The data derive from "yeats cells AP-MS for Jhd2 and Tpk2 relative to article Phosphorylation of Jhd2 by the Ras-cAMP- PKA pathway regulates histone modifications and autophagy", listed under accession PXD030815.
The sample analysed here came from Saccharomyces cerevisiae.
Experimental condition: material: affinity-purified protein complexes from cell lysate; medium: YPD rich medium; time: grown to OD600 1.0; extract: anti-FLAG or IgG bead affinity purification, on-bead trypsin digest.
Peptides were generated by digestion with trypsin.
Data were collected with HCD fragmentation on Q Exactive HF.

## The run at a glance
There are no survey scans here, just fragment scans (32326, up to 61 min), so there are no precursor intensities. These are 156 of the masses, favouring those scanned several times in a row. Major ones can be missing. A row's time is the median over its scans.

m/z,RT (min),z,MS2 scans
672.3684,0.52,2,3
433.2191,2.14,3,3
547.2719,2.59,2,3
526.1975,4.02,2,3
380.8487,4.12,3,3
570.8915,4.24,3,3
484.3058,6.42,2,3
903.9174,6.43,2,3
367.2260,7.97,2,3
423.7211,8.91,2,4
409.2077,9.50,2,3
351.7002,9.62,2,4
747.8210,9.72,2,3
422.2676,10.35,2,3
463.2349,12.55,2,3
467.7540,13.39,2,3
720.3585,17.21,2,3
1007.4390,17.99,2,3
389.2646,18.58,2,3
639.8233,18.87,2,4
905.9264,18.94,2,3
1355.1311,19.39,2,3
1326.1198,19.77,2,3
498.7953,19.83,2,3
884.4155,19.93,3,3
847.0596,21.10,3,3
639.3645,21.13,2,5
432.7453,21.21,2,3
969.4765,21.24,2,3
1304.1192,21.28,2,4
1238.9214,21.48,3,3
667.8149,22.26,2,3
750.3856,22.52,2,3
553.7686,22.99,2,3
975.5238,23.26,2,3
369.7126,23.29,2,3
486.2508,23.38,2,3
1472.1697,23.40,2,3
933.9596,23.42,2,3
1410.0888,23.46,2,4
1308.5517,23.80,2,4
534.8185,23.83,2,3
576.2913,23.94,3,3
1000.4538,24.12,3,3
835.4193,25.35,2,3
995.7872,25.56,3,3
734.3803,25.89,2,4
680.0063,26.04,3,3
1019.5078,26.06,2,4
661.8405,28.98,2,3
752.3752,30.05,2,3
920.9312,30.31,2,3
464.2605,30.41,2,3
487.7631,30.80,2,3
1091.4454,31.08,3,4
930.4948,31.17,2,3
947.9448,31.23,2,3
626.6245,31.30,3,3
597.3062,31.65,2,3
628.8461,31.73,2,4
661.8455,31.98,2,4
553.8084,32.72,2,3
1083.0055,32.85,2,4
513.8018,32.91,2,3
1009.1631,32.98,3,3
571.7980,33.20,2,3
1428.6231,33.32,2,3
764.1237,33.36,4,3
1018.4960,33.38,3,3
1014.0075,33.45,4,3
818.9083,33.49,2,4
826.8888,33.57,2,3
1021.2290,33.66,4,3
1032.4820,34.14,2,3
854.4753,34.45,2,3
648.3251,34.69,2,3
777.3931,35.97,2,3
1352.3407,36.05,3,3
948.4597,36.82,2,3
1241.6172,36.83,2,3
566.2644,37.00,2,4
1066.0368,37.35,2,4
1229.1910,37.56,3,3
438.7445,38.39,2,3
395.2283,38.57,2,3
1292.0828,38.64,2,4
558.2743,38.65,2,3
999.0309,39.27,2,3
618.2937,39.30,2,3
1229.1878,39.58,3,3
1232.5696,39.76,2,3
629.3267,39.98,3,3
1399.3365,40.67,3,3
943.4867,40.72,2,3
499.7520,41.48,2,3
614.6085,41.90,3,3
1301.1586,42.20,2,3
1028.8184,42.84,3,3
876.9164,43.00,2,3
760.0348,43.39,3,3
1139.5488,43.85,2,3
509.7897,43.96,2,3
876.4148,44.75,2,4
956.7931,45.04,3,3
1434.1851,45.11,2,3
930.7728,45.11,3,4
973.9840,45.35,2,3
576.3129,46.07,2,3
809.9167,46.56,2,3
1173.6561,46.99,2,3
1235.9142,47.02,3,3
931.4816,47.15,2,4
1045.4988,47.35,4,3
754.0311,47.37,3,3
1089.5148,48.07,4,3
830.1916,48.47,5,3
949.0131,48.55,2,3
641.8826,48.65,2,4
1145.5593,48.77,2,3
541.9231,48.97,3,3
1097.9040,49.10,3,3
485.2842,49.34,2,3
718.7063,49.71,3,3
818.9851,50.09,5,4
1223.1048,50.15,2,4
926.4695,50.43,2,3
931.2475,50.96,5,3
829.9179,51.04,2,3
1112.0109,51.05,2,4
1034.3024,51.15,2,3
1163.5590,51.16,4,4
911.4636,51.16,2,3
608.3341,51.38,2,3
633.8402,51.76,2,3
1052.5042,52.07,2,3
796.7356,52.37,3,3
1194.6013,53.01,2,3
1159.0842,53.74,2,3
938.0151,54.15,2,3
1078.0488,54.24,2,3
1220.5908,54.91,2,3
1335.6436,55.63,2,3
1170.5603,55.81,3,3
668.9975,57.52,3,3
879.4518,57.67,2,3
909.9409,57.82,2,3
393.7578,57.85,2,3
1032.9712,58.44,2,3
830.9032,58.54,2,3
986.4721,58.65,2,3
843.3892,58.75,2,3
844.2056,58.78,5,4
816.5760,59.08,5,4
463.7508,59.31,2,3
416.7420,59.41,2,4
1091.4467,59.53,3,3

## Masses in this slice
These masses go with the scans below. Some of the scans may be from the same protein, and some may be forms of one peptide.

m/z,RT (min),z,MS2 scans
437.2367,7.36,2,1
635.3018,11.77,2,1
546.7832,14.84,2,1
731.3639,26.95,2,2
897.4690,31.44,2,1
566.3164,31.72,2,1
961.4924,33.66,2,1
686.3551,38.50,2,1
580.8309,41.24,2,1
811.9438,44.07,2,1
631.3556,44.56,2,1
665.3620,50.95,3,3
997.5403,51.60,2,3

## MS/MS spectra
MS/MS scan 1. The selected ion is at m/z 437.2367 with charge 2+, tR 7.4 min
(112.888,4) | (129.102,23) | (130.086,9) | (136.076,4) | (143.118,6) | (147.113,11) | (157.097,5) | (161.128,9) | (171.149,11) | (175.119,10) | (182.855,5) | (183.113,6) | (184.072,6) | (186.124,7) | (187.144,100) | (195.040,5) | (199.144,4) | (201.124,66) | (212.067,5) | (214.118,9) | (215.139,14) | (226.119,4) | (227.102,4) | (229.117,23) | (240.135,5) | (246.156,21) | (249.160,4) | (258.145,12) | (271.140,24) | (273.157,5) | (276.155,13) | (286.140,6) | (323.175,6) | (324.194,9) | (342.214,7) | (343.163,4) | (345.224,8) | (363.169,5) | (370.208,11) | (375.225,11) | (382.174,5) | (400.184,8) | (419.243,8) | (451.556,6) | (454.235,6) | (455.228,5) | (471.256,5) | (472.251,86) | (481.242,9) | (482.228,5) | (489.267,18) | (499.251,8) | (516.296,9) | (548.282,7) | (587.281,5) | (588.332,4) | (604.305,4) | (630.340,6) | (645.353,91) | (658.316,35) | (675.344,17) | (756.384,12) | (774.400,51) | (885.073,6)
Annotation: 147.113: y1 +K, 276.155: y2 +E, 375.225: y3 +V, 489.267: y4 +N, 588.332: y5 +V, 645.353: y6 +G, 774.400: y7 +E, 229.117: b2 +VE, 286.140: b3 +G, 499.251: b5 +VN, 129.102: y1-H2O, 130.086: y1-NH3, 471.256: y4-H2O, 756.384: y7-H2O, 481.242: b5-H2O, 482.228: b5-NH3, 201.124: a2, 258.145: a3, 271.140: GVN internal, 343.163: NVE internal, 370.208: GVNV internal, 400.184: EGVN internal
Suggested sequence: VEGVNVEK
ID confidence: 0.99

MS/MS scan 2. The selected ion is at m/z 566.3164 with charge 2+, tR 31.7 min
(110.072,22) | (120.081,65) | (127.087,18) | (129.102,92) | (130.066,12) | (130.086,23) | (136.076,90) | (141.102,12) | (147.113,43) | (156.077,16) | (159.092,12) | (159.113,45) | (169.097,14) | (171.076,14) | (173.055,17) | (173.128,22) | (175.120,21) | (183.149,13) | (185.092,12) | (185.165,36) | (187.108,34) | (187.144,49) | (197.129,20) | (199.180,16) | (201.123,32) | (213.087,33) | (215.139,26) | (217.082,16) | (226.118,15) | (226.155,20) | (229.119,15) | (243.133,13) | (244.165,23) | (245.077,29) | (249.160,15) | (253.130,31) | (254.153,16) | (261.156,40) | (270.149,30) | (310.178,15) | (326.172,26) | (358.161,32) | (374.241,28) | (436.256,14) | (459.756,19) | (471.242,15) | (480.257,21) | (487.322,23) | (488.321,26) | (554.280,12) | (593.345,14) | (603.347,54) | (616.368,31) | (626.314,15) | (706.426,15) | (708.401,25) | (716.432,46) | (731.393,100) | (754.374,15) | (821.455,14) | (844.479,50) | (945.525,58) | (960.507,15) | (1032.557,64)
Annotation: 147.113: y1 +K, 261.156: y2 +N, 374.241: y3 +L, 487.322: y4 +L, 616.368: y5 +E, 731.393: y6 +D, 844.479: y7 +L, 945.525: y8 +T, 1032.557: y9 +S, 187.108: b2 +VS, 129.102: y1-H2O, 130.086: y1-NH3, 169.097: b2-H2O, 159.113: a2, 358.161: LDE internal, 471.242: LDEL internal
Suggested sequence: VSTLDELLNK
ID confidence: 0.99

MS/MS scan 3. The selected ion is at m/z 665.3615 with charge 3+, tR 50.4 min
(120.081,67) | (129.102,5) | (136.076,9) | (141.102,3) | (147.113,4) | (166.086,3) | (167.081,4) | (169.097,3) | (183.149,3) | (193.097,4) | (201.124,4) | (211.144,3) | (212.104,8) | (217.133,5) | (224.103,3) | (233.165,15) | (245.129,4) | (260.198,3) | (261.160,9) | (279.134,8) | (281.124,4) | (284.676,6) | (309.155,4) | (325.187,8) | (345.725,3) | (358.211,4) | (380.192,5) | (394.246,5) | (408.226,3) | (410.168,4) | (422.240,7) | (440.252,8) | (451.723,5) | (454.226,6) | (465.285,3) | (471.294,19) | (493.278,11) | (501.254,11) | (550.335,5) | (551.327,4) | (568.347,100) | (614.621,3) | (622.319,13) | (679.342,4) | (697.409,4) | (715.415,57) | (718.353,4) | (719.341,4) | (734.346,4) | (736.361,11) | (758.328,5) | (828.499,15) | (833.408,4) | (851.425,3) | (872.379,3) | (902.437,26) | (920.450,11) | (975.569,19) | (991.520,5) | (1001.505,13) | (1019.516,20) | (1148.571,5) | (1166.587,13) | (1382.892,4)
Annotation: 147.113: y1 +K, 260.198: y2 +I, 471.294: y4 +PN, 568.347: y5 +P, 284.676: y5++, 715.415: y6 +F, 358.211: y6++, 828.499: y7 +I, 975.569: y8 +F, 169.097: b2 +PA, 380.192: b4 +PN, 493.278: b5 +L, 622.319: b6 +E, 679.342: b7 +G, 736.361: b8 +G, 920.450: b10 +PS, 1019.516: b11 +V, 1166.587: b12 +F, 129.102: y1-H2O, 718.353: b8-H2O, 719.341: b8-NH3, 902.437: b10-H2O, 1001.505: b11-H2O, 1148.571: b12-H2O, 141.102: a2, 465.285: a5, 991.520: a11, 212.104: PN internal, 217.133: FP-CO internal, 233.165: FI-CO internal, 245.129: FP internal, 261.160: FI internal, 309.155: PPN internal, 325.187: PNL internal, 408.226: FIF internal, 422.240: PPNI internal, 120.081: F immonium
Suggested sequence: PAPNLEGGPSVFIFPPNIK
ID confidence: 0.99

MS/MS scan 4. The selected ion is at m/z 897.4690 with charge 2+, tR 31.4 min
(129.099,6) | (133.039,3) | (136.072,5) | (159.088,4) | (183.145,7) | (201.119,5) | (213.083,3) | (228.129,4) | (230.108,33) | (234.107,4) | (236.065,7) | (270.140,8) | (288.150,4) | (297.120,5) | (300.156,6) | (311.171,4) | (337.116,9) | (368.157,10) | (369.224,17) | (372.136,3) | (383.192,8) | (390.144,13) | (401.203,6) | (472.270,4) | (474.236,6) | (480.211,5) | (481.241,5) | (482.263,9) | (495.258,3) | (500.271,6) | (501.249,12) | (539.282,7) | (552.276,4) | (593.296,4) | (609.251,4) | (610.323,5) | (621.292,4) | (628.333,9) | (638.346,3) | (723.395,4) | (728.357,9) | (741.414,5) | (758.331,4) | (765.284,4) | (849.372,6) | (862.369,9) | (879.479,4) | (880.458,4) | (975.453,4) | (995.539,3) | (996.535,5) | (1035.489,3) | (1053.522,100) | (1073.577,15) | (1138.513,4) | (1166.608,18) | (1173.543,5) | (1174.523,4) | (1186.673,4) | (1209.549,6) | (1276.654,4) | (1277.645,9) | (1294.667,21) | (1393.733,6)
Annotation: 369.224: y3 +PPR, 728.357: y6 +ETE, 1053.522: y9 +PLD, 1166.608: y10 +I, 1294.667: y11 +Q, 1393.733: y12 +V, 300.156: b3 +LAD, 401.203: b4 +T, 500.271: b5 +V, 628.333: b6 +Q, 741.414: b7 +I, 481.241: y4-NH3, 1276.654: y11-H2O, 1277.645: y11-NH3, 383.192: b4-H2O, 482.263: b5-H2O, 610.323: b6-H2O
Suggested sequence: LADTVQIPLDETEPPR
ID confidence: 0.90

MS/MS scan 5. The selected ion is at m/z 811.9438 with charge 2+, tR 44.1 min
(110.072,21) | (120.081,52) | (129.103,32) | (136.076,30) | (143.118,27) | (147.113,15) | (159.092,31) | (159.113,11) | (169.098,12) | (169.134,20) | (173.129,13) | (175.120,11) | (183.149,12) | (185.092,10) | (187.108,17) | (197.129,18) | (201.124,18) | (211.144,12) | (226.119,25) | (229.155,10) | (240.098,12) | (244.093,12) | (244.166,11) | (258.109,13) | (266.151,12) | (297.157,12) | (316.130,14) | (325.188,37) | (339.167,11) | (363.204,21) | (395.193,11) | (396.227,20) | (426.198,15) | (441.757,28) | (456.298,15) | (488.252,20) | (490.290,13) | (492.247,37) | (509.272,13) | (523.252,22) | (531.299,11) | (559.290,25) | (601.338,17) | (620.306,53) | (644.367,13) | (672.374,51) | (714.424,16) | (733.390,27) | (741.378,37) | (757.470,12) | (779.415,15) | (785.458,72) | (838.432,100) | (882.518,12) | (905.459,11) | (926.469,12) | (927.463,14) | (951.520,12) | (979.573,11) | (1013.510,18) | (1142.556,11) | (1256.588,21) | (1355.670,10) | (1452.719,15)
Annotation: 741.378: y7, 838.432: y8 +P, 951.520: y9 +L, 169.098: b2 +AP, 297.157: b3 +Q, 396.227: b4 +V, 559.290: b5 +Y, 672.374: b6 +I, 785.458: b7 +L, 882.518: b8 +P, 979.573: b9 +P, 201.124: y2-H2O, 531.299: a5, 266.151: PPA internal, 325.188: PQV internal, 363.204: PPPA internal, 395.193: PPAE internal, 426.198: PAEQ internal, 488.252: PQVY internal, 492.247: PPPAE internal, 523.252: PPAEQ internal, 601.338: PQVYI internal, 620.306: PPPAEQ internal, 714.424: PQVYIL internal, 136.076: Y immonium
Suggested sequence: APQVYILPPPAEQLS
ID confidence: 0.99

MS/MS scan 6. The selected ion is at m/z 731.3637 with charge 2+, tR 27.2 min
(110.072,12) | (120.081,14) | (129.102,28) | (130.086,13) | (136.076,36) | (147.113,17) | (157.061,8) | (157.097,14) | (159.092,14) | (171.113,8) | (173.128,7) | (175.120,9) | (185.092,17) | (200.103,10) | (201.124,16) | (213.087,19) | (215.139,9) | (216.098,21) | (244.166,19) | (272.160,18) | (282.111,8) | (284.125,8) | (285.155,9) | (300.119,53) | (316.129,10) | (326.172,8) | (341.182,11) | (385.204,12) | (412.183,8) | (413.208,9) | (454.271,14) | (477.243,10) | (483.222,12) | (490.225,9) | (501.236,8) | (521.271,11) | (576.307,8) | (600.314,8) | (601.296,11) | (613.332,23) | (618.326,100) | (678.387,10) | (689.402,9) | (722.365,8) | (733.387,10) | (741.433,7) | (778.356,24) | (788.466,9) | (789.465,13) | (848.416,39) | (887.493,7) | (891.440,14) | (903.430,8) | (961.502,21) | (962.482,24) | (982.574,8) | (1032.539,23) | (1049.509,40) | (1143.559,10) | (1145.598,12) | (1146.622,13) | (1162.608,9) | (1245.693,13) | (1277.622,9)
Annotation: 147.113: y1 +K, 521.271: y4 +PNY, 618.326: y5 +P, 778.356: y6 +C[+57.0215], 891.440: y7 +L, 962.482: y8 +A, 1049.509: y9 +S, 1277.622: y11 +DL, 185.092: b2 +SP, 300.119: b3 +D, 413.208: b4 +L, 129.102: y1-H2O, 130.086: y1-NH3, 601.296: y5-NH3, 282.111: b3-H2O, 157.097: a2, 173.128: LS-CO internal, 201.124: LS internal, 213.087: PD internal, 272.160: LSA internal, 326.172: PDL internal, 136.076: Y immonium
Suggested sequence: SPDLSALC[+57.0215]PPNYK
ID confidence: 0.90

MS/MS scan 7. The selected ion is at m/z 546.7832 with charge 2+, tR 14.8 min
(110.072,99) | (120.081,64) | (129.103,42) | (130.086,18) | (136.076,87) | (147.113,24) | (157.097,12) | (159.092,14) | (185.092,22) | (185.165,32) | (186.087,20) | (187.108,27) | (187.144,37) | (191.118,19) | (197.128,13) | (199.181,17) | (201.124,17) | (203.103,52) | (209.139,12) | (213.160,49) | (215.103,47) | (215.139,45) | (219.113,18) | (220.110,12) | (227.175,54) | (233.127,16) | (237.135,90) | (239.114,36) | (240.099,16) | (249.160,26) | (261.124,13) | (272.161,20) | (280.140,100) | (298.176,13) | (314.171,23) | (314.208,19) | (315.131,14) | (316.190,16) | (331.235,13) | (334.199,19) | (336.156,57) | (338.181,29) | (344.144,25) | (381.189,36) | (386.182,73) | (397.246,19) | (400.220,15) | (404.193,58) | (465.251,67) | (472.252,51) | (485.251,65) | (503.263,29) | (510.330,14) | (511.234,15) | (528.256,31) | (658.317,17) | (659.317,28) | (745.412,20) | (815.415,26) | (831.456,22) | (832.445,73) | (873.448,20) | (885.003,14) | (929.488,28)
Annotation: 147.113: y1 +K, 331.235: y3 +AL, 745.412: y7, 832.445: y8 +S, 929.488: y9 +P, 465.251: y9++, 261.124: b2 +YP, 129.103: y1-H2O, 130.086: y1-NH3, 314.208: y3-NH3, 815.415: y8-NH3, 233.127: a2, 136.076: Y immonium
Suggested sequence: YPSEDVAALK
ID confidence: 0.99

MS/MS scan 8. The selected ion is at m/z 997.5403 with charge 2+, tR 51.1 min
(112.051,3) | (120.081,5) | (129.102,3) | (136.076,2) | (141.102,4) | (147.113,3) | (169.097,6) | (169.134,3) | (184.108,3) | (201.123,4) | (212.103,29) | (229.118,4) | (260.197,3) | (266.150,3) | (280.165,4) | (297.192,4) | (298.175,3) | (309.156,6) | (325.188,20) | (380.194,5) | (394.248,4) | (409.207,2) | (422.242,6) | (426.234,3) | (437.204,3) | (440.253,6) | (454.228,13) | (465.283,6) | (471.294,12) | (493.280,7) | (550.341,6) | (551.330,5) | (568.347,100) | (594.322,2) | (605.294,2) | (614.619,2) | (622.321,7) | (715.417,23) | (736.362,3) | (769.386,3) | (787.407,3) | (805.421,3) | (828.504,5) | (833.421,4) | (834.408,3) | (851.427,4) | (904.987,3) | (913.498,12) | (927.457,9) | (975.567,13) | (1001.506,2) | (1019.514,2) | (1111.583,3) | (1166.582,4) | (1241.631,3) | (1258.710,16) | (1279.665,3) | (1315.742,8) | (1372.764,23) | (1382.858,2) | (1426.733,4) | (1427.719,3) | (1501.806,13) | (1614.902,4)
The same neutral mass as scan 3, in a different charge state. Shared peaks include scan 3's b12, y1, y2, y4, y5, y6, y7 and y8.
Annotation: 147.113: y1 +K, 260.197: y2 +I, 471.294: y4 +PN, 568.347: y5 +P, 715.417: y6 +F, 828.504: y7 +I, 975.567: y8 +F, 1258.710: y11 +PSV, 1315.742: y12 +G, 1372.764: y13 +G, 1501.806: y14 +E, 1614.902: y15 +L, 913.498: y17++ +PN, 169.097: b2 +PA, 266.150: b3 +P, 380.194: b4 +N, 493.280: b5 +L, 622.321: b6 +E, 736.362: b8 +GG, 833.421: b9 +P, 1019.514: b11 +SV, 1166.582: b12 +F, 1279.665: b13 +I, 1426.733: b14 +F, 129.102: y1-H2O, 904.987: y17-NH3++, 605.294: b6-NH3, 1001.506: b11-H2O, 141.102: a2, 465.283: a5, 594.322: a6, 805.421: a9, 184.108: PN-CO internal, 212.103: PN internal, 309.156: PPN internal, 325.188: PNL internal, 422.242: PPNI internal, 454.228: PNLE internal, 120.081: F immonium
Suggested sequence: PAPNLEGGPSVFIFPPNIK
ID confidence: 0.99

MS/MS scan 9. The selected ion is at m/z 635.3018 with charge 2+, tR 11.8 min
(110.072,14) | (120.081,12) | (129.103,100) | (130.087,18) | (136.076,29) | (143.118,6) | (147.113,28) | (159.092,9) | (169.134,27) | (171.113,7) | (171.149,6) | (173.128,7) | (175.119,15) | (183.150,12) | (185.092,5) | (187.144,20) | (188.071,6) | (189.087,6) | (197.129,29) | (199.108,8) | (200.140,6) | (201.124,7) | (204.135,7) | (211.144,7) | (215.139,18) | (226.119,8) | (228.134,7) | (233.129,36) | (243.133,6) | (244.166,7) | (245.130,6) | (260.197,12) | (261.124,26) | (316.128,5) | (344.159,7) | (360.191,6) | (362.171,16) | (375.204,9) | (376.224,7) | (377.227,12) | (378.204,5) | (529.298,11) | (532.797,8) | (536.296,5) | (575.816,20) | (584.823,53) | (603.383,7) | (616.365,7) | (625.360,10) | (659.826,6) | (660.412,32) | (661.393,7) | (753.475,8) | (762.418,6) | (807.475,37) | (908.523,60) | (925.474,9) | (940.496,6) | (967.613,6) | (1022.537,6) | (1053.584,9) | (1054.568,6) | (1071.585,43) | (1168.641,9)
Annotation: none
Suggested sequence: unknown

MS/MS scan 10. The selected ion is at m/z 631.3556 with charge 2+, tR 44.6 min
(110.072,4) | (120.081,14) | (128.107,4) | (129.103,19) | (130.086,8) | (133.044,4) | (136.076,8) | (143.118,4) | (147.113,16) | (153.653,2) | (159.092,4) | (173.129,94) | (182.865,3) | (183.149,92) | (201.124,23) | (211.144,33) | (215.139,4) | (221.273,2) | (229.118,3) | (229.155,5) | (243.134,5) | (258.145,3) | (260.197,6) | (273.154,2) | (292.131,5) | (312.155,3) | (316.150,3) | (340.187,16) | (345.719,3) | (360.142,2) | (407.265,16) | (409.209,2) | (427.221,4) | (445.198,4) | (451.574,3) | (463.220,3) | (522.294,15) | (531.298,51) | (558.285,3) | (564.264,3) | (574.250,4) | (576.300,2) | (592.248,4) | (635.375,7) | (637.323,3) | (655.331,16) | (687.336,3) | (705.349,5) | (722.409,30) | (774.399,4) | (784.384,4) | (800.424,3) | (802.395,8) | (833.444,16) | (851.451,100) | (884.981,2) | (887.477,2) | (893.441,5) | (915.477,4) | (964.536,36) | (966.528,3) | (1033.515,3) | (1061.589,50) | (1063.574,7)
Annotation: 147.113: y1 +K, 260.197: y2 +L, 407.265: y3 +F, 522.294: y4 +D, 635.375: y5 +L, 722.409: y6 +S, 851.451: y7 +E, 964.536: y8 +I, 1061.589: y9 +P, 531.298: y9++, 201.124: b2 +TV, 129.103: y1-H2O, 130.086: y1-NH3, 833.444: y7-H2O, 173.129: a2, 183.149: PI-CO internal, 211.144: PI internal, 215.139: IE-CO internal, 229.118: LD internal, 243.134: IE internal, 316.150: SLD internal, 340.187: PIE internal, 427.221: PIES internal, 463.220: SLDF internal, 655.331: PIESLD internal, 120.081: F immonium
Suggested sequence: TVPIESLDFLK
ID confidence: 0.99

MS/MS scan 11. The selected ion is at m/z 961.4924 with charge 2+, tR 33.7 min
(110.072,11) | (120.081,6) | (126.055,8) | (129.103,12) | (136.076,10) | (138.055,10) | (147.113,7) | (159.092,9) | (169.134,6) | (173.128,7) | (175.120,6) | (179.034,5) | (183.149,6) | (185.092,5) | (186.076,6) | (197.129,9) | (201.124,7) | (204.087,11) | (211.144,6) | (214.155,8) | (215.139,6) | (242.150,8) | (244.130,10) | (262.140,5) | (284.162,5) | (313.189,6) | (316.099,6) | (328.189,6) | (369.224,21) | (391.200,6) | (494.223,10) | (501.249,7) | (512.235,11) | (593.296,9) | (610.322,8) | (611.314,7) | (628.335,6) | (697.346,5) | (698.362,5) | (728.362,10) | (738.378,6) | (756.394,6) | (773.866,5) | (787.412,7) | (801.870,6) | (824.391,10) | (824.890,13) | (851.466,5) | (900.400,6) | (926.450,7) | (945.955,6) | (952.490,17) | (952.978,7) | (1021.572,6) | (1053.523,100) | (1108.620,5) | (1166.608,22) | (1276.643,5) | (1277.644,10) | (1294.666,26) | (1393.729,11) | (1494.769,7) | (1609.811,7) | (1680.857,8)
Against scan 4, the neutral mass is about 128.05 Da heavier. The peaks in common include scan 4's y3, y6, y9, y10, y11 and y12. Moved by the same mass: that scan's b6 to 756.394 (b7 here).
Annotation: 175.120: y1 +R, 369.224: y3 +PP, 728.362: y6 +ETE, 1053.523: y9 +PLD, 1166.608: y10 +I, 1294.666: y11 +Q, 1393.729: y12 +V, 1494.769: y13 +T, 1609.811: y14 +D, 1680.857: y15 +A, 242.150: b2 +QL, 313.189: b3 +A, 628.335: b6 +DTV, 756.394: b7 +Q, 1276.643: y11-H2O, 1277.644: y11-NH3, 512.235: b5-NH3, 610.322: b6-H2O, 611.314: b6-NH3, 738.378: b7-H2O, 851.466: b8-H2O, 214.155: a2, 952.490: prec-H2O++, 952.978: prec-NH3++, 173.128: TV-CO internal, 183.149: IP-CO internal, 201.124: TV internal, 211.144: IP internal
Suggested sequence: QLADTVQIPLDETEPPR
ID confidence: 0.99

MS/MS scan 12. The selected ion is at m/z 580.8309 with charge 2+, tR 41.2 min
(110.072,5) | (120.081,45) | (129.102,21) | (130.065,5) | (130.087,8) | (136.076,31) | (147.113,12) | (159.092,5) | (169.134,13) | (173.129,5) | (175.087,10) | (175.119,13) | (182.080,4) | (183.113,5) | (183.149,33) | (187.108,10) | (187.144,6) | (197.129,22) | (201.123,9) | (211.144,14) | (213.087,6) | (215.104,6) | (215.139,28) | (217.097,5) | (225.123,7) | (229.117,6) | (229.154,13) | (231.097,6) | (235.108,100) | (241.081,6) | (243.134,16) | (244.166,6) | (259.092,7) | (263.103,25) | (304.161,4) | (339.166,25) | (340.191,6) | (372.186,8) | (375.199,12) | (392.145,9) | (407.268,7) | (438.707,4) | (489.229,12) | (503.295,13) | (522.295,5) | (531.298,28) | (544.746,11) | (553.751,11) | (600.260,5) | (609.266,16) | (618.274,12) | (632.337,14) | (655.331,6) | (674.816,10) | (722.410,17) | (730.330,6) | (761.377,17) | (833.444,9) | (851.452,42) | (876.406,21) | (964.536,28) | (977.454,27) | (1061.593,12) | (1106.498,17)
Against scan 10, the neutral mass is about 101.05 Da lighter. Recurring here: scan 10's y1, y3, y4, y6, y7, y8, y9 and y9++.
Annotation: 147.113: y1 +K, 407.268: y3 +FL, 522.295: y4 +D, 722.410: y6 +SL, 851.452: y7 +E, 964.536: y8 +I, 1061.593: y9 +P, 531.298: y9++, 197.129: b2 +VP, 129.102: y1-H2O, 130.087: y1-NH3, 833.444: y7-H2O, 169.134: a2, 655.331: PIESLD internal, 120.081: F immonium
Suggested sequence: VPIESLDFLK
ID confidence: 0.99

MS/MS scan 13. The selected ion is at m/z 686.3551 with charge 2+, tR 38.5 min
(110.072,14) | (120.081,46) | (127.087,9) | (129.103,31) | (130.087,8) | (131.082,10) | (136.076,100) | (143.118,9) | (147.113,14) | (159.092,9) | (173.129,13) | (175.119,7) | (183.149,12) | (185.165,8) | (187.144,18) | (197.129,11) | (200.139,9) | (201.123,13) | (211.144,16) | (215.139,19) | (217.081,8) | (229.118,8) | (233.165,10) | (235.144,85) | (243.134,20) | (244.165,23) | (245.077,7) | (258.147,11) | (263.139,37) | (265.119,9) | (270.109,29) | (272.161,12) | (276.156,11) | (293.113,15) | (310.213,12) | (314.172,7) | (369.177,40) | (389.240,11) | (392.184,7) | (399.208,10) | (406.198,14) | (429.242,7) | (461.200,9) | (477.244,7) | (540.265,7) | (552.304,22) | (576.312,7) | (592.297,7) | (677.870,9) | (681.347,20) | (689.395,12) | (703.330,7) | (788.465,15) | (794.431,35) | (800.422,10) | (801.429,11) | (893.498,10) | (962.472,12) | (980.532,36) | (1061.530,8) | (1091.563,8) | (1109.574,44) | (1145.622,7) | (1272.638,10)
Annotation: 147.113: y1 +K, 276.156: y2 +E, 389.240: y3 +I, 552.304: y4 +Y, 681.347: y5 +E, 794.431: y6 +I, 893.498: y7 +V, 980.532: y8 +S, 1109.574: y9 +E, 1272.638: y10 +Y, 263.139: b2 +VY, 392.184: b3 +E, 129.103: y1-H2O, 130.087: y1-NH3, 258.147: y2-H2O, 1091.563: y9-H2O, 461.200: b4-H2O, 235.144: a2, 215.139: IE-CO internal, 217.081: ES internal, 243.134: IE internal, 265.119: YE-CO internal, 293.113: YE internal, 406.198: IEY internal, 136.076: Y immonium
Suggested sequence: VYESVIEYIEK
ID confidence: 0.99

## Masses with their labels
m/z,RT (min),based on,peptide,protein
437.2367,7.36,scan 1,VEGVNVEK,RPL6A (or a close relative)
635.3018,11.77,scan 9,no label,-
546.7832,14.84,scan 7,YPSEDVAALK,RPL6A
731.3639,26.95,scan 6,SPDLSALC[+57.0215]PPNYK,SPT16
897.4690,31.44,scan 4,LADTVQIPLDETEPPR,SPT16
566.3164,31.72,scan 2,VSTLDELLNK,SER33 (or a close relative)
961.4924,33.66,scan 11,QLADTVQIPLDETEPPR,SPT16
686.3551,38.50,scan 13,VYESVIEYIEK,SPT16
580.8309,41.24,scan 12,VPIESLDFLK,SPT16
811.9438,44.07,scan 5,APQVYILPPPAEQLS,-
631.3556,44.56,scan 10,TVPIESLDFLK,SPT16
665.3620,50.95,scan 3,PAPNLEGGPSVFIFPPNIK,-
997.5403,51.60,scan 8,PAPNLEGGPSVFIFPPNIK,-

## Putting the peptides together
- Scans 1 and 7: 2 peptides of Large ribosomal subunit protein eL6A (RPL6A, Q02326). These scans cover residues 10-19 and 93-100 of its 176 residues. 1 of the peptides could also come from a close relative.
- Scans 4, 6, 10, 11, 12 and 13: 6 peptides of FACT complex subunit SPT16 (SPT16, P32558). These scans cover residues 235-247, 341-351, 415-431 and 901-911 of its 1035 residues.